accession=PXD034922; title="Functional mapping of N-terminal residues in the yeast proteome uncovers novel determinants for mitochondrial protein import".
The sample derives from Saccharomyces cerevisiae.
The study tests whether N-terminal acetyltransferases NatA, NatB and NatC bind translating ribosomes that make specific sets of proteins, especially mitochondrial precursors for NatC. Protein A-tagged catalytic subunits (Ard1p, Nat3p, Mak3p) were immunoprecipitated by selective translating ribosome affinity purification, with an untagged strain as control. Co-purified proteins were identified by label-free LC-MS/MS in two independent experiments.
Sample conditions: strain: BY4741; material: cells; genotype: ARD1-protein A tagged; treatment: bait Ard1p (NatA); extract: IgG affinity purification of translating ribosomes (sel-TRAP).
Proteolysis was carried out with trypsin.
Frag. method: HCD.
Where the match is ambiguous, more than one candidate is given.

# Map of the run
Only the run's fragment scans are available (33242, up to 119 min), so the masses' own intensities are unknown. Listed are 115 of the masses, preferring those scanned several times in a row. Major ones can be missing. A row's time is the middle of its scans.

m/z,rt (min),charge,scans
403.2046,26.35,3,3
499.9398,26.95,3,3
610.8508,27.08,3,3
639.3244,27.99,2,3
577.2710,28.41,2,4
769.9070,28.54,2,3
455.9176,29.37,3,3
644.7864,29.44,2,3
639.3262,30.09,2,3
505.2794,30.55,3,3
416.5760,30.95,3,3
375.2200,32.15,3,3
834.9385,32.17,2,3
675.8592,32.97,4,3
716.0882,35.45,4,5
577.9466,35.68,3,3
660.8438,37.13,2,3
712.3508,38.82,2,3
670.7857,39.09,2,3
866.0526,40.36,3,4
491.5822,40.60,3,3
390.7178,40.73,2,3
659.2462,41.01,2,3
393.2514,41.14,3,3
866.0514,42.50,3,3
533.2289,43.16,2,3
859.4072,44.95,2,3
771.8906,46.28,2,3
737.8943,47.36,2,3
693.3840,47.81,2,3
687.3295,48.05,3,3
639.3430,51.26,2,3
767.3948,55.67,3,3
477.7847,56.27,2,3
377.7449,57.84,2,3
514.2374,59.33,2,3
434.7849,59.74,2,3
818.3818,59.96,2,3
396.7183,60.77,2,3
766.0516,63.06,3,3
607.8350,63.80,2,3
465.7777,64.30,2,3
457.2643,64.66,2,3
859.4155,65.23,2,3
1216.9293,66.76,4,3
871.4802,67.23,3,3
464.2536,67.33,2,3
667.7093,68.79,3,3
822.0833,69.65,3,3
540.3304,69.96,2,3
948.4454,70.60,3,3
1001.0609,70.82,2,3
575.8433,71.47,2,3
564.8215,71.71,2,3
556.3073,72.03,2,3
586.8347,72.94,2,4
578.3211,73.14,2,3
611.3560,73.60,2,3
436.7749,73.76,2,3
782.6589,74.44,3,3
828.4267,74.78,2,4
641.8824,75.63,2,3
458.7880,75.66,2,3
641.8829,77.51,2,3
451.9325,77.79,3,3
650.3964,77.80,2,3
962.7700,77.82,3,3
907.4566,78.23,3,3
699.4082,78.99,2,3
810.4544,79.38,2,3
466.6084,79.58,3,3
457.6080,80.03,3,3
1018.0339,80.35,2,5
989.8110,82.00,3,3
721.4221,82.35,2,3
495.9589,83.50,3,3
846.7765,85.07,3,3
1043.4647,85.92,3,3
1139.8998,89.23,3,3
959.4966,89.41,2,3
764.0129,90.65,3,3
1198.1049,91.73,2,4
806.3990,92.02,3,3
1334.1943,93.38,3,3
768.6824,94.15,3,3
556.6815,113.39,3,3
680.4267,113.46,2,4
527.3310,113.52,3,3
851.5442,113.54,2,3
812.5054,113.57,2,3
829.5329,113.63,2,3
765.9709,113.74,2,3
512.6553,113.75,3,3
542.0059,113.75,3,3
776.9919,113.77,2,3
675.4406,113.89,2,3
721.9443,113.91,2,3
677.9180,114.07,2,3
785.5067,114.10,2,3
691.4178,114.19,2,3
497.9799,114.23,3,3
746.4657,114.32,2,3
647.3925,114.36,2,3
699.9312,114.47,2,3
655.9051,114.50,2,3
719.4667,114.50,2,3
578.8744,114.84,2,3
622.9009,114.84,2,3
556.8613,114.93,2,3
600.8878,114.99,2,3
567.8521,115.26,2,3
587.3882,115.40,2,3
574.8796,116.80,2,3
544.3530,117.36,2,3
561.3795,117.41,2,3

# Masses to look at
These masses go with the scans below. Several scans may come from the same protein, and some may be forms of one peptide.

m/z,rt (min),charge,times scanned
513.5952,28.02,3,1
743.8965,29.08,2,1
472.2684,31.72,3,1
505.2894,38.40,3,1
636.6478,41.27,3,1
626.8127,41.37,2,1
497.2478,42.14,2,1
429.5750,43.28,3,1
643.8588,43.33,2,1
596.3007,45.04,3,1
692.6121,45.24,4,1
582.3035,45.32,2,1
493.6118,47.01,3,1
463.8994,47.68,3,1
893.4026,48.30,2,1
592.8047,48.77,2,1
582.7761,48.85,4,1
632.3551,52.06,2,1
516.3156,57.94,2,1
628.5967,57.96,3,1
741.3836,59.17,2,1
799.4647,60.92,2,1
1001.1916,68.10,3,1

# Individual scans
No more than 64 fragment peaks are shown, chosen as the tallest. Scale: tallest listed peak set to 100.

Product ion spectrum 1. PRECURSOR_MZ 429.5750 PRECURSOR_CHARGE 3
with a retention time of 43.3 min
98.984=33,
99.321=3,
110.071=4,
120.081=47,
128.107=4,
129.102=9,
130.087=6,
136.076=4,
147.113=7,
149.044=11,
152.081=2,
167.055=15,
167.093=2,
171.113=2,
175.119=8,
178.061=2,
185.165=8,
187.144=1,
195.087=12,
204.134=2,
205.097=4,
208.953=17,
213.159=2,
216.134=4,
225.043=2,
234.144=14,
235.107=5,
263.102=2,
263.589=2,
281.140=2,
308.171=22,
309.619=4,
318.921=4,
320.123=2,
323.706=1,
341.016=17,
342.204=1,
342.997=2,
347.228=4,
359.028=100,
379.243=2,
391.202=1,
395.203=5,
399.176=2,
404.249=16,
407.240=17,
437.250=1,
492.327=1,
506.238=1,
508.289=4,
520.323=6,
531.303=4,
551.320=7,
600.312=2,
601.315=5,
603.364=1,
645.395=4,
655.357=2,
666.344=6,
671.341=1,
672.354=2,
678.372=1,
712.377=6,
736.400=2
Sequence: GHLVLTDFGLSK
Conf.: very high, 99%
Source protein: Serine/threonine-protein kinase YPK3 (YPK3, P38070)
Peak annotations:
98.984=33 unassigned,
99.321=3 unassigned,
110.071=4 imm H,
120.081=47 imm F,
128.107=4 unassigned,
129.102=9 y1-H2O+,
130.087=6 y1-NH3+,
136.076=4 unassigned,
147.113=7 y1+,
149.044=11 unassigned,
152.081=2 unassigned,
167.055=15 unassigned,
167.093=2 a2+,
171.113=2 unassigned,
175.119=8 unassigned,
178.061=2 unassigned,
185.165=8 unassigned,
187.144=1 unassigned,
195.087=12 b2+,
204.134=2 unassigned,
205.097=4 unassigned,
208.953=17 unassigned,
213.159=2 unassigned,
216.134=4 y2-H2O+,
225.043=2 unassigned,
234.144=14 y2+,
235.107=5 unassigned,
263.102=2 unassigned,
263.589=2 unassigned,
281.140=2 unassigned,
308.171=22 b3+,
309.619=4 unassigned,
318.921=4 unassigned,
320.123=2 int. DFG,
323.706=1 unassigned,
341.016=17 unassigned,
342.204=1 unassigned,
342.997=2 unassigned,
347.228=4 y3+,
359.028=100 unassigned,
379.243=2 a4+,
391.202=1 unassigned,
395.203=5 unassigned,
399.176=2 unassigned,
404.249=16 y4+,
407.240=17 b4+,
437.250=1 unassigned,
492.327=1 a5+,
506.238=1 unassigned,
508.289=4 unassigned,
520.323=6 b5+,
531.303=4 unassigned,
551.320=7 y5+,
600.312=2 unassigned,
601.315=5 unassigned,
603.364=1 b6-H2O+,
645.395=4 unassigned,
655.357=2 unassigned,
666.344=6 y6+,
671.341=1 unassigned,
672.354=2 unassigned,
678.372=1 unassigned,
712.377=6 unassigned,
736.400=2 b7+
Likely also present: FGFIGYR, 2+, precursor 430.23. Ions: y1+ 175.119, b2+ 205.097, y3+ 395.203, y4+ 508.289, y5+ 655.357, y6+ 712.377

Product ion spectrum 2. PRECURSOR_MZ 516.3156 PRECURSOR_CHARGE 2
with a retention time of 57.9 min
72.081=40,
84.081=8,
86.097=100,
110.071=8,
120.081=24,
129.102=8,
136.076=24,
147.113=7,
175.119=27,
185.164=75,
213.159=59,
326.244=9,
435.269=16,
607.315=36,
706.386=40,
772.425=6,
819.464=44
Sequence: VLLVGDFIR
Conf.: very high, 99%
Source protein: DNA polymerase delta small subunit (POL31, P46957)
Peak annotations:
72.081=40 imm V,
84.081=8 unassigned,
86.097=100 imm L/I,
110.071=8 unassigned,
120.081=24 imm F,
129.102=8 unassigned,
136.076=24 unassigned,
147.113=7 unassigned,
175.119=27 y1+,
185.164=75 a2+,
213.159=59 b2+,
326.244=9 b3+,
435.269=16 y3+,
607.315=36 y5+,
706.386=40 y6+,
772.425=6 unassigned,
819.464=44 y7+

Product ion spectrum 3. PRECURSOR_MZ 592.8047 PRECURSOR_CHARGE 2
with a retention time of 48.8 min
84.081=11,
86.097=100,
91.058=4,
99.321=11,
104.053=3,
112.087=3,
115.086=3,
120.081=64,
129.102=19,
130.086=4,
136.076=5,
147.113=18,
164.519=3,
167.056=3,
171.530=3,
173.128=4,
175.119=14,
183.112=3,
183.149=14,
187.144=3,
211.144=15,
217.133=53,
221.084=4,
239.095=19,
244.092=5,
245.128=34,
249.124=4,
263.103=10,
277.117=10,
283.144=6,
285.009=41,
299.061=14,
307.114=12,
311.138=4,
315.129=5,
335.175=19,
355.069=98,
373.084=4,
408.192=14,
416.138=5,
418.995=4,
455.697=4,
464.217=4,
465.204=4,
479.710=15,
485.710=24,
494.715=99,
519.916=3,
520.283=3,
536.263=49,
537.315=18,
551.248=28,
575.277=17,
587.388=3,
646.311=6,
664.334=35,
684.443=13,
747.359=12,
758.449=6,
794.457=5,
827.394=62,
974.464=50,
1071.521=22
Sequence: IPFYLSEGMK
Conf.: very high, 99%
Source protein: Serine/threonine-protein kinase YPK3 (YPK3, P38070)
Peak annotations:
84.081=11 imm K-NH3,
86.097=100 imm L/I,
91.058=4 unassigned,
99.321=11 unassigned,
104.053=3 imm M,
112.087=3 unassigned,
115.086=3 unassigned,
120.081=64 imm F,
129.102=19 y1-H2O+,
130.086=4 y1-NH3+,
136.076=5 imm Y,
147.113=18 y1+,
164.519=3 unassigned,
167.056=3 unassigned,
171.530=3 unassigned,
173.128=4 unassigned,
175.119=14 unassigned,
183.112=3 unassigned,
183.149=14 a2+,
187.144=3 unassigned,
211.144=15 b2+,
217.133=53 int. PF-CO,
221.084=4 unassigned,
239.095=19 unassigned,
244.092=5 unassigned,
245.128=34 int. PF,
249.124=4 unassigned,
263.103=10 unassigned,
277.117=10 unassigned,
283.144=6 int. FY-CO,
285.009=41 unassigned,
299.061=14 unassigned,
307.114=12 unassigned,
311.138=4 int. FY,
315.129=5 unassigned,
335.175=19 y3+,
355.069=98 unassigned,
373.084=4 unassigned,
408.192=14 int. PFY,
416.138=5 unassigned,
418.995=4 unassigned,
455.697=4 unassigned,
464.217=4 y4+,
465.204=4 unassigned,
479.710=15 unassigned,
485.710=24 unassigned,
494.715=99 unassigned,
519.916=3 unassigned,
520.283=3 unassigned,
536.263=49 y9++,
537.315=18 unassigned,
551.248=28 y5+,
575.277=17 unassigned,
587.388=3 unassigned,
646.311=6 unassigned,
664.334=35 y6+,
684.443=13 unassigned,
747.359=12 unassigned,
758.449=6 unassigned,
794.457=5 unassigned,
827.394=62 y7+,
974.464=50 y8+,
1071.521=22 y9+

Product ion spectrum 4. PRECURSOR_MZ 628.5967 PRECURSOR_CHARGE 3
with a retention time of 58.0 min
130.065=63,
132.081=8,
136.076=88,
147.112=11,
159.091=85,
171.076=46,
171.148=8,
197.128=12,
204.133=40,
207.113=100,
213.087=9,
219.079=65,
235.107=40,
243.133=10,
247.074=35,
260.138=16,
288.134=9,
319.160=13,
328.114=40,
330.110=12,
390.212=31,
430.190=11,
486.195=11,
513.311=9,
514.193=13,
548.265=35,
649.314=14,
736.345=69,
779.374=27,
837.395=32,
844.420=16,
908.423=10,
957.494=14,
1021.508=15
Sequence: DMTWPDDWTSTTQDGK
Conf.: very high, 99%
Source protein: Methionine aminopeptidase 1 (MAP1, Q01662)
Peak annotations:
130.065=63 unassigned,
132.081=8 unassigned,
136.076=88 unassigned,
147.112=11 y1+,
159.091=85 imm W,
171.076=46 unassigned,
171.148=8 unassigned,
197.128=12 unassigned,
204.133=40 y2+,
207.113=100 unassigned,
213.087=9 int. PD,
219.079=65 a2+,
235.107=40 unassigned,
243.133=10 unassigned,
247.074=35 b2+,
260.138=16 int. TW-CO,
288.134=9 int. TW,
319.160=13 y3+,
328.114=40 int. PDD,
330.110=12 b3-H2O+,
390.212=31 unassigned,
430.190=11 y4-NH3+,
486.195=11 unassigned,
513.311=9 unassigned,
514.193=13 int. WPDD,
548.265=35 y5+,
649.314=14 y6+,
736.345=69 y7+,
779.374=27 unassigned,
837.395=32 y8+,
844.420=16 unassigned,
908.423=10 unassigned,
957.494=14 unassigned,
1021.508=15 unassigned

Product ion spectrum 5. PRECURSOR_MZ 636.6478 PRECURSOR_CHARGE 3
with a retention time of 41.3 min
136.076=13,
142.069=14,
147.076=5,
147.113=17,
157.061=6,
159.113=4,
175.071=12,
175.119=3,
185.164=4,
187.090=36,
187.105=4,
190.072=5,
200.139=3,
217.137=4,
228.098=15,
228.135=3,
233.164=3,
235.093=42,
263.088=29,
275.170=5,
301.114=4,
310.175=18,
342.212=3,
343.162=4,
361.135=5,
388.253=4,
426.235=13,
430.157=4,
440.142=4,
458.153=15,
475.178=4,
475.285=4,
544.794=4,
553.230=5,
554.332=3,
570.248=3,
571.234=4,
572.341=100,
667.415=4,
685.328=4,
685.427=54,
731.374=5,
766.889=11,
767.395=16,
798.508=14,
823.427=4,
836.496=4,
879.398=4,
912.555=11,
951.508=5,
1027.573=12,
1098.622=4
Sequence: MMIAATNSHDSIVNIYK
Conf.: very high, 99%
Source protein: Target of rapamycin complex 1 subunit KOG1 (KOG1, P38873)
Peak annotations:
136.076=13 imm Y,
142.069=14 unassigned,
147.076=5 y2-NH3++,
147.113=17 y1+,
157.061=6 unassigned,
159.113=4 unassigned,
175.071=12 unassigned,
175.119=3 unassigned,
185.164=4 unassigned,
187.090=36 unassigned,
187.105=4 unassigned,
190.072=5 unassigned,
200.139=3 unassigned,
217.137=4 unassigned,
228.098=15 unassigned,
228.135=3 unassigned,
233.164=3 unassigned,
235.093=42 a2+,
263.088=29 b2+,
275.170=5 unassigned,
301.114=4 unassigned,
310.175=18 y2+,
342.212=3 unassigned,
343.162=4 unassigned,
361.135=5 unassigned,
388.253=4 unassigned,
426.235=13 unassigned,
430.157=4 unassigned,
440.142=4 unassigned,
458.153=15 unassigned,
475.178=4 unassigned,
475.285=4 unassigned,
544.794=4 y9++,
553.230=5 unassigned,
554.332=3 unassigned,
570.248=3 unassigned,
571.234=4 b11-H2O++,
572.341=100 unassigned,
667.415=4 unassigned,
685.328=4 unassigned,
685.427=54 unassigned,
731.374=5 y13++,
766.889=11 y14++,
767.395=16 y14++ iso1,
798.508=14 unassigned,
823.427=4 y15++,
836.496=4 y7+,
879.398=4 unassigned,
912.555=11 unassigned,
951.508=5 y8+,
1027.573=12 unassigned,
1098.622=4 unassigned

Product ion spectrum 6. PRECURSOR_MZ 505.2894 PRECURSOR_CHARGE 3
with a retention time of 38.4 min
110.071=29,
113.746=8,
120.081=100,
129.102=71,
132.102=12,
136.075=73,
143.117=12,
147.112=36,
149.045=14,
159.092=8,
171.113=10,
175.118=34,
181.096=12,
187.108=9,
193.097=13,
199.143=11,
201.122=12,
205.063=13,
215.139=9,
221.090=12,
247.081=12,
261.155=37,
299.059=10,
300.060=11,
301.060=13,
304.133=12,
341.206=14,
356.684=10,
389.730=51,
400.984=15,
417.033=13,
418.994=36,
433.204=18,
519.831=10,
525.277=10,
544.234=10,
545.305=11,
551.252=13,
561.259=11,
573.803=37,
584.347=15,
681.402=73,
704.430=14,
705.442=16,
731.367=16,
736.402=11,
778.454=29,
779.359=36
Sequence: KVYTPFPPAQLPR
Conf.: high, 90%
Source protein: KRR1 small subunit processome component (KRR1, P25586)
Peak annotations:
110.071=29 unassigned,
113.746=8 unassigned,
120.081=100 imm F,
129.102=71 unassigned,
132.102=12 unassigned,
136.075=73 imm Y,
143.117=12 unassigned,
147.112=36 unassigned,
149.045=14 unassigned,
159.092=8 unassigned,
171.113=10 unassigned,
175.118=34 y1+,
181.096=12 unassigned,
187.108=9 unassigned,
193.097=13 unassigned,
199.143=11 unassigned,
201.122=12 unassigned,
205.063=13 unassigned,
215.139=9 unassigned,
221.090=12 unassigned,
247.081=12 unassigned,
261.155=37 unassigned,
299.059=10 unassigned,
300.060=11 unassigned,
301.060=13 unassigned,
304.133=12 unassigned,
341.206=14 y6++,
356.684=10 unassigned,
389.730=51 y7++,
400.984=15 unassigned,
417.033=13 unassigned,
418.994=36 unassigned,
433.204=18 unassigned,
519.831=10 unassigned,
525.277=10 unassigned,
544.234=10 unassigned,
545.305=11 unassigned,
551.252=13 unassigned,
561.259=11 unassigned,
573.803=37 unassigned,
584.347=15 y5+,
681.402=73 y6+,
704.430=14 unassigned,
705.442=16 unassigned,
731.367=16 unassigned,
736.402=11 b6+,
778.454=29 y7+,
779.359=36 unassigned

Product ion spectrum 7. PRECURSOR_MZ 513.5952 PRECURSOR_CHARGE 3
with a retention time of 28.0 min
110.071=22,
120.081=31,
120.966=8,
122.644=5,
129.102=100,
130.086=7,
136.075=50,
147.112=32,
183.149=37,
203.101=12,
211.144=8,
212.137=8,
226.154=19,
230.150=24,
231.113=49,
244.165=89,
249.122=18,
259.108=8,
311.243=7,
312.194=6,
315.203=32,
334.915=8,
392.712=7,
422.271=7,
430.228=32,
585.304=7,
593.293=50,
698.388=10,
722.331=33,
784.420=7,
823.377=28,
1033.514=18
Sequence: EFTKPITEYDAPK
Conf.: very high, 99%
Source protein: Regulator of Ty1 transposition protein 107 (RTT107, P38850)
Peak annotations:
110.071=22 unassigned,
120.081=31 imm F,
120.966=8 unassigned,
122.644=5 unassigned,
129.102=100 y1-H2O+,
130.086=7 y1-NH3+,
136.075=50 imm Y,
147.112=32 y1+,
183.149=37 int. PI-CO,
203.101=12 unassigned,
211.144=8 int. PI,
212.137=8 int. TK-H2O,
226.154=19 y2-H2O+,
230.150=24 int. TK,
231.113=49 unassigned,
244.165=89 y2+,
249.122=18 a2+,
259.108=8 b2-H2O+,
311.243=7 unassigned,
312.194=6 unassigned,
315.203=32 y3+,
334.915=8 unassigned,
392.712=7 unassigned,
422.271=7 unassigned,
430.228=32 y4+,
585.304=7 b5-H2O+,
593.293=50 y5+,
698.388=10 b6-H2O+,
722.331=33 y6+,
784.420=7 unassigned,
823.377=28 y7+,
1033.514=18 y9+

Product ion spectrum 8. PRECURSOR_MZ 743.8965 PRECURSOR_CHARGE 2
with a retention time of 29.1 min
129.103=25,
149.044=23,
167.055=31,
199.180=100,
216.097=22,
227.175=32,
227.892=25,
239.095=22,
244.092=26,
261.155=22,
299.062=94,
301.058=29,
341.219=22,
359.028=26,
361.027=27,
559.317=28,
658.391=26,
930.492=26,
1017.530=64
Sequence: LLNESNASVANINK
Conf.: very high, 99%
Source protein: Uncharacterized protein YEL043W (YEL043W, P32618)
Peak annotations:
129.103=25 y1-H2O+,
149.044=23 unassigned,
167.055=31 unassigned,
199.180=100 a2+,
216.097=22 int. NE-CO,
227.175=32 b2+,
227.892=25 unassigned,
239.095=22 unassigned,
244.092=26 int. NE,
261.155=22 y2+,
299.062=94 unassigned,
301.058=29 unassigned,
341.219=22 b3+,
359.028=26 unassigned,
361.027=27 unassigned,
559.317=28 y5+,
658.391=26 y6+,
930.492=26 y9+,
1017.530=64 y10+

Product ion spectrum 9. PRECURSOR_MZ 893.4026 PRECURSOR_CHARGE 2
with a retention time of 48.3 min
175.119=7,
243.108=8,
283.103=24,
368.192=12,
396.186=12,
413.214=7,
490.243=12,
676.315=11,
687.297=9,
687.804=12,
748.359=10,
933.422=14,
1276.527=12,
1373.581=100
Sequence: GLGNAPGGNDGEAWWER
Conf.: high, 90%
Source protein: Protein TMA23 (TMA23, Q03525)
Peak annotations:
175.119=7 y1+,
243.108=8 int. GNA,
283.103=24 unassigned,
368.192=12 unassigned,
396.186=12 b5-NH3+,
413.214=7 b5+,
490.243=12 y3+,
676.315=11 y4+,
687.297=9 y12++,
687.804=12 y12++ iso1,
748.359=10 unassigned,
933.422=14 y7+,
1276.527=12 y11+,
1373.581=100 y12+

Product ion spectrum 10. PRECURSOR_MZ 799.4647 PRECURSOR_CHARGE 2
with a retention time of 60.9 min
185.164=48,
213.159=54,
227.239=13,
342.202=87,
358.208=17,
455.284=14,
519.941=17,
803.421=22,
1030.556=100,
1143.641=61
Sequence: LVEILGGLSTPELTR
Conf.: high, 90%
Source protein: Regulator of Ty1 transposition protein 107 (RTT107, P38850)
Peak annotations:
185.164=48 a2+,
213.159=54 b2+,
227.239=13 unassigned,
342.202=87 b3+,
358.208=17 unassigned,
455.284=14 b4+,
519.941=17 unassigned,
803.421=22 y7+,
1030.556=100 y10+,
1143.641=61 y11+

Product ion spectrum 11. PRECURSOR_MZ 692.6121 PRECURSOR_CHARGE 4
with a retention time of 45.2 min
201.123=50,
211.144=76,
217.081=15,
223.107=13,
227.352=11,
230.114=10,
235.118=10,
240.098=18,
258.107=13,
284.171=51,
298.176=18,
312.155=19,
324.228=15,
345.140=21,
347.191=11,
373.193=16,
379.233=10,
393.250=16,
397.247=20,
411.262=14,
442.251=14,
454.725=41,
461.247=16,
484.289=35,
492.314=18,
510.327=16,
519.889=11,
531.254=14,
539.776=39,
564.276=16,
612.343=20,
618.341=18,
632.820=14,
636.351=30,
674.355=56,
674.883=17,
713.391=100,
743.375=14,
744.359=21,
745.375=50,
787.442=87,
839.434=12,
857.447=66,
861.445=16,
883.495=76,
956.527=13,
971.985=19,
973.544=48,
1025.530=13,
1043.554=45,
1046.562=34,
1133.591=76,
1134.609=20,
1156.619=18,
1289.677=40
Sequence: LSEQPPHYLHYLGVSYGLTQSLHK
Conf.: high, 90%
Source protein: RNA cytidine acetyltransferase (KRE33, P53914)
Peak annotations:
201.123=50 b2+,
211.144=76 unassigned,
217.081=15 unassigned,
223.107=13 unassigned,
227.352=11 unassigned,
230.114=10 unassigned,
235.118=10 unassigned,
240.098=18 unassigned,
258.107=13 unassigned,
284.171=51 y2+,
298.176=18 unassigned,
312.155=19 b3-H2O+,
324.228=15 unassigned,
345.140=21 int. SEQ,
347.191=11 unassigned,
373.193=16 unassigned,
379.233=10 unassigned,
393.250=16 unassigned,
397.247=20 unassigned,
411.262=14 unassigned,
442.251=14 y8++,
454.725=41 unassigned,
461.247=16 unassigned,
484.289=35 y4+,
492.314=18 unassigned,
510.327=16 unassigned,
519.889=11 unassigned,
531.254=14 unassigned,
539.776=39 unassigned,
564.276=16 unassigned,
612.343=20 y5+,
618.341=18 unassigned,
632.820=14 unassigned,
636.351=30 unassigned,
674.355=56 unassigned,
674.883=17 unassigned,
713.391=100 y6+,
743.375=14 unassigned,
744.359=21 unassigned,
745.375=50 int. PPHYLH,
787.442=87 unassigned,
839.434=12 unassigned,
857.447=66 unassigned,
861.445=16 unassigned,
883.495=76 y8+,
956.527=13 unassigned,
971.985=19 unassigned,
973.544=48 unassigned,
1025.530=13 unassigned,
1043.554=45 unassigned,
1046.562=34 y9+,
1133.591=76 y10+,
1134.609=20 unassigned,
1156.619=18 unassigned,
1289.677=40 y12+

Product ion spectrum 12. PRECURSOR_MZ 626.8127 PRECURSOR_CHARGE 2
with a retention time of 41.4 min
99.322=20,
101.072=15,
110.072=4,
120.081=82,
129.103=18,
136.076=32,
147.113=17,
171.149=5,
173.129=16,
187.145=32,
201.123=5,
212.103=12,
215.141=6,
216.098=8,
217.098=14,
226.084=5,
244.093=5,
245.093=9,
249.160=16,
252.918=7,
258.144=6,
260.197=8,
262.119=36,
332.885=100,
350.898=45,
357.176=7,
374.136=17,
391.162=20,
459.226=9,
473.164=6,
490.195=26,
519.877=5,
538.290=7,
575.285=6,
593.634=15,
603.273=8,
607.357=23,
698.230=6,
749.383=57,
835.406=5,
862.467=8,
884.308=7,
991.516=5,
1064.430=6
Sequence: FNELPNYDLK
Conf.: very high, 99%
Source protein: Regulator of Ty1 transposition protein 107 (RTT107, P38850)
Peak annotations:
99.322=20 unassigned,
101.072=15 unassigned,
110.072=4 unassigned,
120.081=82 imm F,
129.103=18 y1-H2O+,
136.076=32 imm Y,
147.113=17 y1+,
171.149=5 unassigned,
173.129=16 unassigned,
187.145=32 unassigned,
201.123=5 unassigned,
212.103=12 unassigned,
215.141=6 unassigned,
216.098=8 unassigned,
217.098=14 unassigned,
226.084=5 unassigned,
244.093=5 unassigned,
245.093=9 b2-NH3+,
249.160=16 unassigned,
252.918=7 unassigned,
258.144=6 unassigned,
260.197=8 y2+,
262.119=36 b2+,
332.885=100 unassigned,
350.898=45 unassigned,
357.176=7 int. NEL,
374.136=17 b3-NH3+,
391.162=20 b3+,
459.226=9 unassigned,
473.164=6 unassigned,
490.195=26 int. PNYD,
519.877=5 unassigned,
538.290=7 y4+,
575.285=6 unassigned,
593.634=15 unassigned,
603.273=8 unassigned,
607.357=23 unassigned,
698.230=6 unassigned,
749.383=57 y6+,
835.406=5 unassigned,
862.467=8 y7+,
884.308=7 unassigned,
991.516=5 y8+,
1064.430=6 unassigned

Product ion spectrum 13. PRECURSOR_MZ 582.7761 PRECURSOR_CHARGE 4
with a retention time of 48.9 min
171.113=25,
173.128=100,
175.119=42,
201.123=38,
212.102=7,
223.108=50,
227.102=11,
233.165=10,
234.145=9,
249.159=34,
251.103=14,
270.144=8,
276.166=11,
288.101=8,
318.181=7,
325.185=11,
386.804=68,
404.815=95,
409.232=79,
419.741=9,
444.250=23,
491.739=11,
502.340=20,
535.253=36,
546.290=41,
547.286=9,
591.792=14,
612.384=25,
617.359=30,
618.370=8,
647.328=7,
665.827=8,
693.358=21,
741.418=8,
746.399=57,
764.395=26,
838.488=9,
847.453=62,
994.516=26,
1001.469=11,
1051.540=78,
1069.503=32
Sequence: SLSYSSTSDAFLSSMAFHPHR
Conf.: high, 90%
Source protein: Target of rapamycin complex 1 subunit KOG1 (KOG1, P38873)
Peak annotations:
171.113=25 unassigned,
173.128=100 a2+,
175.119=42 y1+,
201.123=38 b2+,
212.102=7 unassigned,
223.108=50 unassigned,
227.102=11 unassigned,
233.165=10 unassigned,
234.145=9 unassigned,
249.159=34 unassigned,
251.103=14 unassigned,
270.144=8 b3-H2O+,
276.166=11 unassigned,
288.101=8 unassigned,
318.181=7 unassigned,
325.185=11 unassigned,
386.804=68 unassigned,
404.815=95 unassigned,
409.232=79 y3+,
419.741=9 unassigned,
444.250=23 unassigned,
491.739=11 y8++,
502.340=20 unassigned,
535.253=36 y9++,
546.290=41 y4+,
547.286=9 unassigned,
591.792=14 y10++,
612.384=25 unassigned,
617.359=30 unassigned,
618.370=8 unassigned,
647.328=7 unassigned,
665.827=8 unassigned,
693.358=21 y5+,
741.418=8 unassigned,
746.399=57 unassigned,
764.395=26 y6+,
838.488=9 unassigned,
847.453=62 unassigned,
994.516=26 unassigned,
1001.469=11 unassigned,
1051.540=78 unassigned,
1069.503=32 y9+

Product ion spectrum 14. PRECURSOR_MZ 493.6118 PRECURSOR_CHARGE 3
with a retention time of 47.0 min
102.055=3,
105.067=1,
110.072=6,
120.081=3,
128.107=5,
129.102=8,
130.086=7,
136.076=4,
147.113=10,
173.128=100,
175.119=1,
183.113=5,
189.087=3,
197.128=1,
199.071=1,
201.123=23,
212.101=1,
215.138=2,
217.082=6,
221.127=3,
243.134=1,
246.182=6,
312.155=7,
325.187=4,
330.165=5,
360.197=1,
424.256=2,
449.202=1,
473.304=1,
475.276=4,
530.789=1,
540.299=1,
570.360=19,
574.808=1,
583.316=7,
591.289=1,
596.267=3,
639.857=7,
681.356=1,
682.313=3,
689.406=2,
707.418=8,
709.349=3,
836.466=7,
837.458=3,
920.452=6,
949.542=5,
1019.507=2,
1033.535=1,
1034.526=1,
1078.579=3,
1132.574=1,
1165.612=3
Sequence: SILSEIEHPNIVK
Conf.: very high, 99%
Source protein: Serine/threonine-protein kinase YPK3 (YPK3, P38070)
Peak annotations:
102.055=3 imm E,
105.067=1 unassigned,
110.072=6 imm H,
120.081=3 unassigned,
128.107=5 unassigned,
129.102=8 y1-H2O+,
130.086=7 y1-NH3+,
136.076=4 unassigned,
147.113=10 y1+,
173.128=100 a2+,
175.119=1 unassigned,
183.113=5 b2-H2O+,
189.087=3 int. SE-CO,
197.128=1 unassigned,
199.071=1 int. SE-H2O,
201.123=23 b2+,
212.101=1 int. PN,
215.138=2 int. EI-CO,
217.082=6 int. SE,
221.127=3 unassigned,
243.134=1 int. EI,
246.182=6 y2+,
312.155=7 int. LSE-H2O,
325.187=4 int. PNI,
330.165=5 int. LSE,
360.197=1 unassigned,
424.256=2 int. PNIV,
449.202=1 unassigned,
473.304=1 y4+,
475.276=4 y8++,
530.789=1 y9-H2O++,
540.299=1 unassigned,
570.360=19 y5+,
574.808=1 y10-NH3++,
583.316=7 y10++,
591.289=1 unassigned,
596.267=3 unassigned,
639.857=7 y11++,
681.356=1 unassigned,
682.313=3 unassigned,
689.406=2 unassigned,
707.418=8 y6+,
709.349=3 unassigned,
836.466=7 y7+,
837.458=3 unassigned,
920.452=6 unassigned,
949.542=5 y8+,
1019.507=2 unassigned,
1033.535=1 unassigned,
1034.526=1 unassigned,
1078.579=3 y9+,
1132.574=1 unassigned,
1165.612=3 y10+

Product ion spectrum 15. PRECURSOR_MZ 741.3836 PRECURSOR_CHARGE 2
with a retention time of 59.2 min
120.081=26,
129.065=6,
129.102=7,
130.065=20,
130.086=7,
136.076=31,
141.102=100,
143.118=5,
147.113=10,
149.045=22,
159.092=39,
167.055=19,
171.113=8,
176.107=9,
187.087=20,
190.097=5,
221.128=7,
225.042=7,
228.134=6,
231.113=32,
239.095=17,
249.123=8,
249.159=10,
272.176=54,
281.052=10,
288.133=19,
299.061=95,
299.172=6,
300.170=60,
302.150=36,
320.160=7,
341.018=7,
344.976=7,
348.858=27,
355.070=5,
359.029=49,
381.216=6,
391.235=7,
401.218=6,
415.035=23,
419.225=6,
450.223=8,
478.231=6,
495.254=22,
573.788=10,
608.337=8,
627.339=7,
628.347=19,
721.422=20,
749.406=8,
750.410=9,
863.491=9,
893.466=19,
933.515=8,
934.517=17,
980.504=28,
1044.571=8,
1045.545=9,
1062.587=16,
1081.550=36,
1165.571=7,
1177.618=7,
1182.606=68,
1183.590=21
Sequence: IWTTSGDLLNSFK
Conf.: very high, 99%
Source protein: Target of rapamycin complex 1 subunit KOG1 (KOG1, P38873)
Peak annotations:
120.081=26 imm F,
129.065=6 unassigned,
129.102=7 y1-H2O+,
130.065=20 unassigned,
130.086=7 y1-NH3+,
136.076=31 unassigned,
141.102=100 unassigned,
143.118=5 unassigned,
147.113=10 y1+,
149.045=22 unassigned,
159.092=39 imm W,
167.055=19 unassigned,
171.113=8 unassigned,
176.107=9 unassigned,
187.087=20 unassigned,
190.097=5 unassigned,
221.128=7 unassigned,
225.042=7 unassigned,
228.134=6 unassigned,
231.113=32 unassigned,
239.095=17 unassigned,
249.123=8 unassigned,
249.159=10 unassigned,
272.176=54 a2+,
281.052=10 unassigned,
288.133=19 unassigned,
299.061=95 unassigned,
299.172=6 unassigned,
300.170=60 b2+,
302.150=36 unassigned,
320.160=7 unassigned,
341.018=7 unassigned,
344.976=7 unassigned,
348.858=27 unassigned,
355.070=5 unassigned,
359.029=49 unassigned,
381.216=6 y3+,
391.235=7 unassigned,
401.218=6 b3+,
415.035=23 unassigned,
419.225=6 unassigned,
450.223=8 unassigned,
478.231=6 y4-NH3+,
495.254=22 y4+,
573.788=10 unassigned,
608.337=8 y5+,
627.339=7 unassigned,
628.347=19 unassigned,
721.422=20 y6+,
749.406=8 unassigned,
750.410=9 unassigned,
863.491=9 unassigned,
893.466=19 y8+,
933.515=8 unassigned,
934.517=17 unassigned,
980.504=28 y9+,
1044.571=8 unassigned,
1045.545=9 unassigned,
1062.587=16 unassigned,
1081.550=36 y10+,
1165.571=7 y11-NH3+,
1177.618=7 unassigned,
1182.606=68 y11+,
1183.590=21 unassigned

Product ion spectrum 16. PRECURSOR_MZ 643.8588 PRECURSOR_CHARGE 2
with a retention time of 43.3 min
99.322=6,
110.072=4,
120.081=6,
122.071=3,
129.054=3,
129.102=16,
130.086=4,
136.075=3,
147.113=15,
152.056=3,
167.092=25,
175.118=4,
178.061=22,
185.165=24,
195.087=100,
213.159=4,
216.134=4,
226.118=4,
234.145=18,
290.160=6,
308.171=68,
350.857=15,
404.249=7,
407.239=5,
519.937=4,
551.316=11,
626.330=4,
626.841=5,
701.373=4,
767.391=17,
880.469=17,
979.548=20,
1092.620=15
The same neutral mass as scan 1, in a different charge state and at about the same time. The peaks in common include that scan's b2+, b3+, b4+, y1+, y2+, y4+ and y5+.
Sequence: GHLVLTDFGLSK
Conf.: very high, 99%
Source protein: Serine/threonine-protein kinase YPK3 (YPK3, P38070)
Peak annotations:
99.322=6 unassigned,
110.072=4 imm H,
120.081=6 imm F,
122.071=3 unassigned,
129.054=3 unassigned,
129.102=16 y1-H2O+,
130.086=4 y1-NH3+,
136.075=3 unassigned,
147.113=15 y1+,
152.056=3 unassigned,
167.092=25 a2+,
175.118=4 unassigned,
178.061=22 unassigned,
185.165=24 int. LV-CO,
195.087=100 b2+,
213.159=4 int. LV,
216.134=4 y2-H2O+,
226.118=4 unassigned,
234.145=18 y2+,
290.160=6 b3-H2O+,
308.171=68 b3+,
350.857=15 unassigned,
404.249=7 y4+,
407.239=5 b4+,
519.937=4 unassigned,
551.316=11 y5+,
626.330=4 unassigned,
626.841=5 unassigned,
701.373=4 unassigned,
767.391=17 y7+,
880.469=17 y8+,
979.548=20 y9+,
1092.620=15 y10+

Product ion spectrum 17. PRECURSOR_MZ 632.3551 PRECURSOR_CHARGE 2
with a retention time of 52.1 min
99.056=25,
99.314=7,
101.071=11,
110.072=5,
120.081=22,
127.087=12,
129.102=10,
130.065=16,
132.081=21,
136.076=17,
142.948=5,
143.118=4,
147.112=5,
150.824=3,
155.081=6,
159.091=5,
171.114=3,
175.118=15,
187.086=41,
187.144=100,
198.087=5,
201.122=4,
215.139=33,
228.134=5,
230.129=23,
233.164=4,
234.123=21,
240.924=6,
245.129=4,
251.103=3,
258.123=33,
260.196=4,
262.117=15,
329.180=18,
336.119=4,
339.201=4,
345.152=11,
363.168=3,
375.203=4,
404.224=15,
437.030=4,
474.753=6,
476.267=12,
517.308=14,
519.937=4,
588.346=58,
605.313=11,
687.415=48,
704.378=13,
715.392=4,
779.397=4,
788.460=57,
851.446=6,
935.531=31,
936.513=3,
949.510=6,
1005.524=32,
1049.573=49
Sequence: TLNFTVALTAGR
Conf.: very high, 99%
Source protein: RNA cytidine acetyltransferase (KRE33, P53914)
Peak annotations:
99.056=25 unassigned,
99.314=7 unassigned,
101.071=11 unassigned,
110.072=5 unassigned,
120.081=22 imm F,
127.087=12 unassigned,
129.102=10 unassigned,
130.065=16 unassigned,
132.081=21 unassigned,
136.076=17 unassigned,
142.948=5 unassigned,
143.118=4 int. VA-CO,
147.112=5 unassigned,
150.824=3 unassigned,
155.081=6 unassigned,
159.091=5 unassigned,
171.114=3 int. VA,
175.118=15 y1+,
187.086=41 unassigned,
187.144=100 a2+,
198.087=5 unassigned,
201.122=4 int. TV,
215.139=33 b2+,
228.134=5 int. LN,
230.129=23 unassigned,
233.164=4 unassigned,
234.123=21 int. NF-CO,
240.924=6 unassigned,
245.129=4 unassigned,
251.103=3 unassigned,
258.123=33 unassigned,
260.196=4 unassigned,
262.117=15 int. NF,
329.180=18 b3+,
336.119=4 unassigned,
339.201=4 unassigned,
345.152=11 int. NFT-H2O,
363.168=3 int. NFT,
375.203=4 int. LNF,
404.224=15 y4+,
437.030=4 unassigned,
474.753=6 unassigned,
476.267=12 unassigned,
517.308=14 y5+,
519.937=4 unassigned,
588.346=58 y6+,
605.313=11 unassigned,
687.415=48 y7+,
704.378=13 unassigned,
715.392=4 unassigned,
779.397=4 unassigned,
788.460=57 y8+,
851.446=6 unassigned,
935.531=31 y9+,
936.513=3 unassigned,
949.510=6 unassigned,
1005.524=32 unassigned,
1049.573=49 y10+

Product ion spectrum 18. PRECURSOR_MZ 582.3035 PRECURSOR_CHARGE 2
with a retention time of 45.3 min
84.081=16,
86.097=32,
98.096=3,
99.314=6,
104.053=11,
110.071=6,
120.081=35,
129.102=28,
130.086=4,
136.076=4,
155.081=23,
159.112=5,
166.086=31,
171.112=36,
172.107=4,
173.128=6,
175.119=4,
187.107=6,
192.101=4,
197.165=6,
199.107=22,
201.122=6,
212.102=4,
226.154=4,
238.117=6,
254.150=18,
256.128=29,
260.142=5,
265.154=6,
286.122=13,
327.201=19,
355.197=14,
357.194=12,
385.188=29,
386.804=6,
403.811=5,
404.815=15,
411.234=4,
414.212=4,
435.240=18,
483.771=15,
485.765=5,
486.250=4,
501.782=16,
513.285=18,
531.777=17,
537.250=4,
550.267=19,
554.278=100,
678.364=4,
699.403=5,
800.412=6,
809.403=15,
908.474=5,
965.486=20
Sequence: TPGVMKPGMVF
Conf.: very high, 99%
Source protein: Methionine aminopeptidase 1 (MAP1, Q01662)
Peak annotations:
84.081=16 imm K-NH3,
86.097=32 unassigned,
98.096=3 unassigned,
99.314=6 unassigned,
104.053=11 imm M,
110.071=6 unassigned,
120.081=35 imm F,
129.102=28 unassigned,
130.086=4 unassigned,
136.076=4 unassigned,
155.081=23 unassigned,
159.112=5 unassigned,
166.086=31 y1+,
171.112=36 a2+,
172.107=4 unassigned,
173.128=6 unassigned,
175.119=4 unassigned,
187.107=6 unassigned,
192.101=4 unassigned,
197.165=6 unassigned,
199.107=22 b2+,
201.122=6 unassigned,
212.102=4 unassigned,
226.154=4 unassigned,
238.117=6 b3-H2O+,
254.150=18 int. PGV,
256.128=29 b3+,
260.142=5 unassigned,
265.154=6 y2+,
286.122=13 int. PGM,
327.201=19 a4+,
355.197=14 b4+,
357.194=12 int. MKP,
385.188=29 int. PGVM,
386.804=6 unassigned,
403.811=5 unassigned,
404.815=15 unassigned,
411.234=4 unassigned,
414.212=4 unassigned,
435.240=18 unassigned,
483.771=15 unassigned,
485.765=5 unassigned,
486.250=4 unassigned,
501.782=16 unassigned,
513.285=18 int. PGVMK,
531.777=17 y10++,
537.250=4 unassigned,
550.267=19 y5+,
554.278=100 unassigned,
678.364=4 y6+,
699.403=5 unassigned,
800.412=6 unassigned,
809.403=15 y7+,
908.474=5 y8+,
965.486=20 y9+

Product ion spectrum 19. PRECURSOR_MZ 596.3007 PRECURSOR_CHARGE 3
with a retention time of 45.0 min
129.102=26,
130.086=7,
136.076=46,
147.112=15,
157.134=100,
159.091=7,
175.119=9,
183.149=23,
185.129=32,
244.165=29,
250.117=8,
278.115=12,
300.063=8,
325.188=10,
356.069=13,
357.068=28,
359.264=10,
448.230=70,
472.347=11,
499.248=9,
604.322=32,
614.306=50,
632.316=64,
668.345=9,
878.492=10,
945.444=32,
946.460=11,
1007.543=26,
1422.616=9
Sequence: RGAYPSPLNYYNFPK
Conf.: high, 90%
Source protein: Methionine aminopeptidase 1 (MAP1, Q01662)
Peak annotations:
129.102=26 y1-H2O+,
130.086=7 y1-NH3+,
136.076=46 imm Y,
147.112=15 y1+,
157.134=100 unassigned,
159.091=7 unassigned,
175.119=9 unassigned,
183.149=23 unassigned,
185.129=32 unassigned,
244.165=29 y2+,
250.117=8 int. NY-CO,
278.115=12 int. NY,
300.063=8 unassigned,
325.188=10 int. PLN,
356.069=13 unassigned,
357.068=28 unassigned,
359.264=10 unassigned,
448.230=70 b4+,
472.347=11 unassigned,
499.248=9 unassigned,
604.322=32 a6+,
614.306=50 b6-H2O+,
632.316=64 b6+,
668.345=9 y5+,
878.492=10 unassigned,
945.444=32 y7+,
946.460=11 unassigned,
1007.543=26 unassigned,
1422.616=9 unassigned

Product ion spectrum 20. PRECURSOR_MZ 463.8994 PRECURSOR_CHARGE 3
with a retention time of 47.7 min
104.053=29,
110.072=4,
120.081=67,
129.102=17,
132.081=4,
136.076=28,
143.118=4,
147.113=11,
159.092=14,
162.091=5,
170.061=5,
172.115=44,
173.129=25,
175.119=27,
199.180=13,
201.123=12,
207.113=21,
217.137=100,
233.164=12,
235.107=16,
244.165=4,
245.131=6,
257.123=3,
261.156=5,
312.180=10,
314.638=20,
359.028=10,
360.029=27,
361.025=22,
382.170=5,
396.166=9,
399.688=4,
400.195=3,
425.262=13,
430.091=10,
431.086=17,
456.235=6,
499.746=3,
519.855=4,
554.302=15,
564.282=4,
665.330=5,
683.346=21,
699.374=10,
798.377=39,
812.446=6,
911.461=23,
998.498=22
Sequence: MIFSLDEELHR
Conf.: very high, 99%
Source protein: Serine/threonine-protein kinase YPK3 (YPK3, P38070)
Peak annotations:
104.053=29 imm M,
110.072=4 imm H,
120.081=67 imm F,
129.102=17 unassigned,
132.081=4 unassigned,
136.076=28 unassigned,
143.118=4 unassigned,
147.113=11 unassigned,
159.092=14 unassigned,
162.091=5 unassigned,
170.061=5 unassigned,
172.115=44 unassigned,
173.129=25 int. SL-CO,
175.119=27 y1+,
199.180=13 unassigned,
201.123=12 int. SL,
207.113=21 int. FS-CO,
217.137=100 a2+,
233.164=12 unassigned,
235.107=16 int. FS,
244.165=4 unassigned,
245.131=6 b2+,
257.123=3 unassigned,
261.156=5 unassigned,
312.180=10 y2+,
314.638=20 unassigned,
359.028=10 unassigned,
360.029=27 unassigned,
361.025=22 unassigned,
382.170=5 unassigned,
396.166=9 unassigned,
399.688=4 y6++,
400.195=3 unassigned,
425.262=13 y3+,
430.091=10 unassigned,
431.086=17 unassigned,
456.235=6 y7++,
499.746=3 y8++,
519.855=4 unassigned,
554.302=15 y4+,
564.282=4 y9-H2O++,
665.330=5 y5-H2O+,
683.346=21 y5+,
699.374=10 unassigned,
798.377=39 y6+,
812.446=6 unassigned,
911.461=23 y7+,
998.498=22 y8+

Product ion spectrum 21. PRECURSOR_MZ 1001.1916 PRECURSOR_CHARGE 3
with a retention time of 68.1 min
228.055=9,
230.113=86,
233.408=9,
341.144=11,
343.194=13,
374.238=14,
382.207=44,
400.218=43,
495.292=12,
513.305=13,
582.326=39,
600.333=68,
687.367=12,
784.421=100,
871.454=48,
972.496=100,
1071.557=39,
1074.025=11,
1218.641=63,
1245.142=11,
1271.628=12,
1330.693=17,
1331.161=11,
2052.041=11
Sequence: SAALGISIAAAVSHGYSNIFVTSPSPENLK
Conf.: high, 90%
Source protein: RNA cytidine acetyltransferase (KRE33, P53914)
Peak annotations:
228.055=9 unassigned,
230.113=86 b3+,
233.408=9 unassigned,
341.144=11 int. PEN,
343.194=13 b4+,
374.238=14 y3+,
382.207=44 b5-H2O+,
400.218=43 b5+,
495.292=12 b6-H2O+,
513.305=13 b6+,
582.326=39 b7-H2O+,
600.333=68 b7+,
687.367=12 y6+,
784.421=100 y7+,
871.454=48 y8+,
972.496=100 y9+,
1071.557=39 y10+,
1074.025=11 y20++,
1218.641=63 y11+,
1245.142=11 y24++,
1271.628=12 unassigned,
1330.693=17 unassigned,
1331.161=11 unassigned,
2052.041=11 unassigned

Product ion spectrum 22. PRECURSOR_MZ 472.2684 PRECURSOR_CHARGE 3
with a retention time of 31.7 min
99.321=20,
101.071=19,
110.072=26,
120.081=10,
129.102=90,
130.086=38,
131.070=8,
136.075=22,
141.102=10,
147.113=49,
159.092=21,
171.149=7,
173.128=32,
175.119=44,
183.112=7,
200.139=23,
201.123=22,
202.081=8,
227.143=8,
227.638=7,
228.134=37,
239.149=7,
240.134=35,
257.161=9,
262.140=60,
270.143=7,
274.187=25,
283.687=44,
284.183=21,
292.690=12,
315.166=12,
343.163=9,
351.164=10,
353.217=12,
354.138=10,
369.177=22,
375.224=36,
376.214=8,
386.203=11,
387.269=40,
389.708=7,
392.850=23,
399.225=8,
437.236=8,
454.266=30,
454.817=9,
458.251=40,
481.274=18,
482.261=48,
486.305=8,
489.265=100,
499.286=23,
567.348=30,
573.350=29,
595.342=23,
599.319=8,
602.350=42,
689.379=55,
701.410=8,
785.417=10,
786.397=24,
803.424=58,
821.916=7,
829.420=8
Sequence: QKELINSLNLDK
Conf.: very high, 99%
Source protein: RNA cytidine acetyltransferase (KRE33, P53914)
Peak annotations:
99.321=20 unassigned,
101.071=19 a1+,
110.072=26 unassigned,
120.081=10 b2-H2O++,
129.102=90 y1-H2O+,
130.086=38 y1-NH3+,
131.070=8 unassigned,
136.075=22 unassigned,
141.102=10 unassigned,
147.113=49 y1+,
159.092=21 unassigned,
171.149=7 unassigned,
173.128=32 int. SL-CO,
175.119=44 unassigned,
183.112=7 int. SL-H2O,
200.139=23 int. IN-CO,
201.123=22 int. SL,
202.081=8 int. NS,
227.143=8 unassigned,
227.638=7 unassigned,
228.134=37 int. IN,
239.149=7 b2-H2O+,
240.134=35 b2-NH3+,
257.161=9 b2+,
262.140=60 y2+,
270.143=7 unassigned,
274.187=25 unassigned,
283.687=44 unassigned,
284.183=21 unassigned,
292.690=12 unassigned,
315.166=12 int. INS,
343.163=9 int. NLD,
351.164=10 unassigned,
353.217=12 unassigned,
354.138=10 unassigned,
369.177=22 b3-NH3+,
375.224=36 y3+,
376.214=8 unassigned,
386.203=11 b3+,
387.269=40 unassigned,
389.708=7 unassigned,
392.850=23 unassigned,
399.225=8 unassigned,
437.236=8 unassigned,
454.266=30 unassigned,
454.817=9 unassigned,
458.251=40 unassigned,
481.274=18 b4-H2O+,
482.261=48 b4-NH3+,
486.305=8 unassigned,
489.265=100 y4+,
499.286=23 b4+,
567.348=30 unassigned,
573.350=29 unassigned,
595.342=23 b5-NH3+,
599.319=8 unassigned,
602.350=42 y5+,
689.379=55 y6+,
701.410=8 unassigned,
785.417=10 y7-H2O+,
786.397=24 y7-NH3+,
803.424=58 y7+,
821.916=7 unassigned,
829.420=8 unassigned

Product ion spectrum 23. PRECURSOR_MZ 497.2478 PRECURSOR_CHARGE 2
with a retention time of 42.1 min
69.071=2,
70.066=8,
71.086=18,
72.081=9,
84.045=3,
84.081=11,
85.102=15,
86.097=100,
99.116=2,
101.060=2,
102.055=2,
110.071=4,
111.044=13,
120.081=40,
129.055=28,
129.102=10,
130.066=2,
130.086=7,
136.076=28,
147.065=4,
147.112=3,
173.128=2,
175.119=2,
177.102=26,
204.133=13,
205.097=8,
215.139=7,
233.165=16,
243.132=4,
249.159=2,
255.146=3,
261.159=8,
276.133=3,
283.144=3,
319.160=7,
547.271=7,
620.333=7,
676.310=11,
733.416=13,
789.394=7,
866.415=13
Sequence: GFIEDLDGK
Conf.: very high, 99%
Source protein: Regulator of Ty1 transposition protein 107 (RTT107, P38850)
Peak annotations:
69.071=2 unassigned,
70.066=8 unassigned,
71.086=18 unassigned,
72.081=9 unassigned,
84.045=3 imm E-H2O,
84.081=11 imm K-NH3,
85.102=15 unassigned,
86.097=100 imm L/I,
99.116=2 unassigned,
101.060=2 unassigned,
102.055=2 imm E,
110.071=4 unassigned,
111.044=13 unassigned,
120.081=40 imm F,
129.055=28 unassigned,
129.102=10 y1-H2O+,
130.066=2 unassigned,
130.086=7 y1-NH3+,
136.076=28 unassigned,
147.065=4 unassigned,
147.112=3 y1+,
173.128=2 unassigned,
175.119=2 unassigned,
177.102=26 a2+,
204.133=13 y2+,
205.097=8 b2+,
215.139=7 int. IE-CO,
233.165=16 int. FI-CO,
243.132=4 int. IE,
249.159=2 unassigned,
255.146=3 unassigned,
261.159=8 int. FI,
276.133=3 unassigned,
283.144=3 unassigned,
319.160=7 y3+,
547.271=7 y5+,
620.333=7 unassigned,
676.310=11 y6+,
733.416=13 unassigned,
789.394=7 y7+,
866.415=13 unassigned

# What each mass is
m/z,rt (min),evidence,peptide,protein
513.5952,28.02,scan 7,EFTKPITEYDAPK,RTT107
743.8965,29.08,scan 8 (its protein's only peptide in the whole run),LLNESNASVANINK,YEL043W (rests on one peptide)
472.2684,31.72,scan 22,QKELINSLNLDK,KRE33
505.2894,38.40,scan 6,KVYTPFPPAQLPR,KRR1
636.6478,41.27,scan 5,MMIAATNSHDSIVNIYK,KOG1
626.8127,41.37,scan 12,FNELPNYDLK,RTT107
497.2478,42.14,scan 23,GFIEDLDGK,RTT107
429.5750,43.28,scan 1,GHLVLTDFGLSK,YPK3
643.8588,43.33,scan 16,GHLVLTDFGLSK,YPK3
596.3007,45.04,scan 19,RGAYPSPLNYYNFPK,MAP1
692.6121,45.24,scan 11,LSEQPPHYLHYLGVSYGLTQSLHK,KRE33
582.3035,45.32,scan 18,TPGVMKPGMVF,MAP1
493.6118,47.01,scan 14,SILSEIEHPNIVK,YPK3
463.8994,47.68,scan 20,MIFSLDEELHR,YPK3
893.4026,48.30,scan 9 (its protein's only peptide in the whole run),GLGNAPGGNDGEAWWER,TMA23 (rests on one peptide)
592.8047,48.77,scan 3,IPFYLSEGMK,YPK3
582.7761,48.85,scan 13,SLSYSSTSDAFLSSMAFHPHR,KOG1
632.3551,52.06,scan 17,TLNFTVALTAGR,KRE33
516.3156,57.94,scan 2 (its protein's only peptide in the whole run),VLLVGDFIR,POL31 (rests on one peptide)
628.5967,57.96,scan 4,DMTWPDDWTSTTQDGK,MAP1
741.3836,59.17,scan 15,IWTTSGDLLNSFK,KOG1
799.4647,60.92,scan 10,LVEILGGLSTPELTR,RTT107
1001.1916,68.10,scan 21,SAALGISIAAAVSHGYSNIFVTSPSPENLK,KRE33

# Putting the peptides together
- Scans 1, 3, 14, 16 and 20: 4 peptides of Serine/threonine-protein kinase YPK3 (YPK3, P38070). These scans cover residues 1-11, 204-216, 289-300 and 383-392 of its 525 residues.
- Scans 4, 18 and 19: 3 peptides of Methionine aminopeptidase 1 (MAP1, Q01662). These scans cover residues 176-190, 314-324 and 337-352 of its 387 residues.
- Scans 5, 13 and 15: 3 peptides of Target of rapamycin complex 1 subunit KOG1 (KOG1, P38873). These scans cover residues 1480-1492 and 1511-1548 of its 1557 residues.
- Scans 7, 10, 12 and 23: 4 peptides of Regulator of Ty1 transposition protein 107 (RTT107, P38850). These scans cover residues 289-297, 398-412, 613-625 and 829-838 of its 1070 residues.
- Scans 11, 17, 21 and 22: 4 peptides of RNA cytidine acetyltransferase (KRE33, P53914). These scans cover residues 274-285, 290-319, 712-735 and 983-994 of its 1056 residues.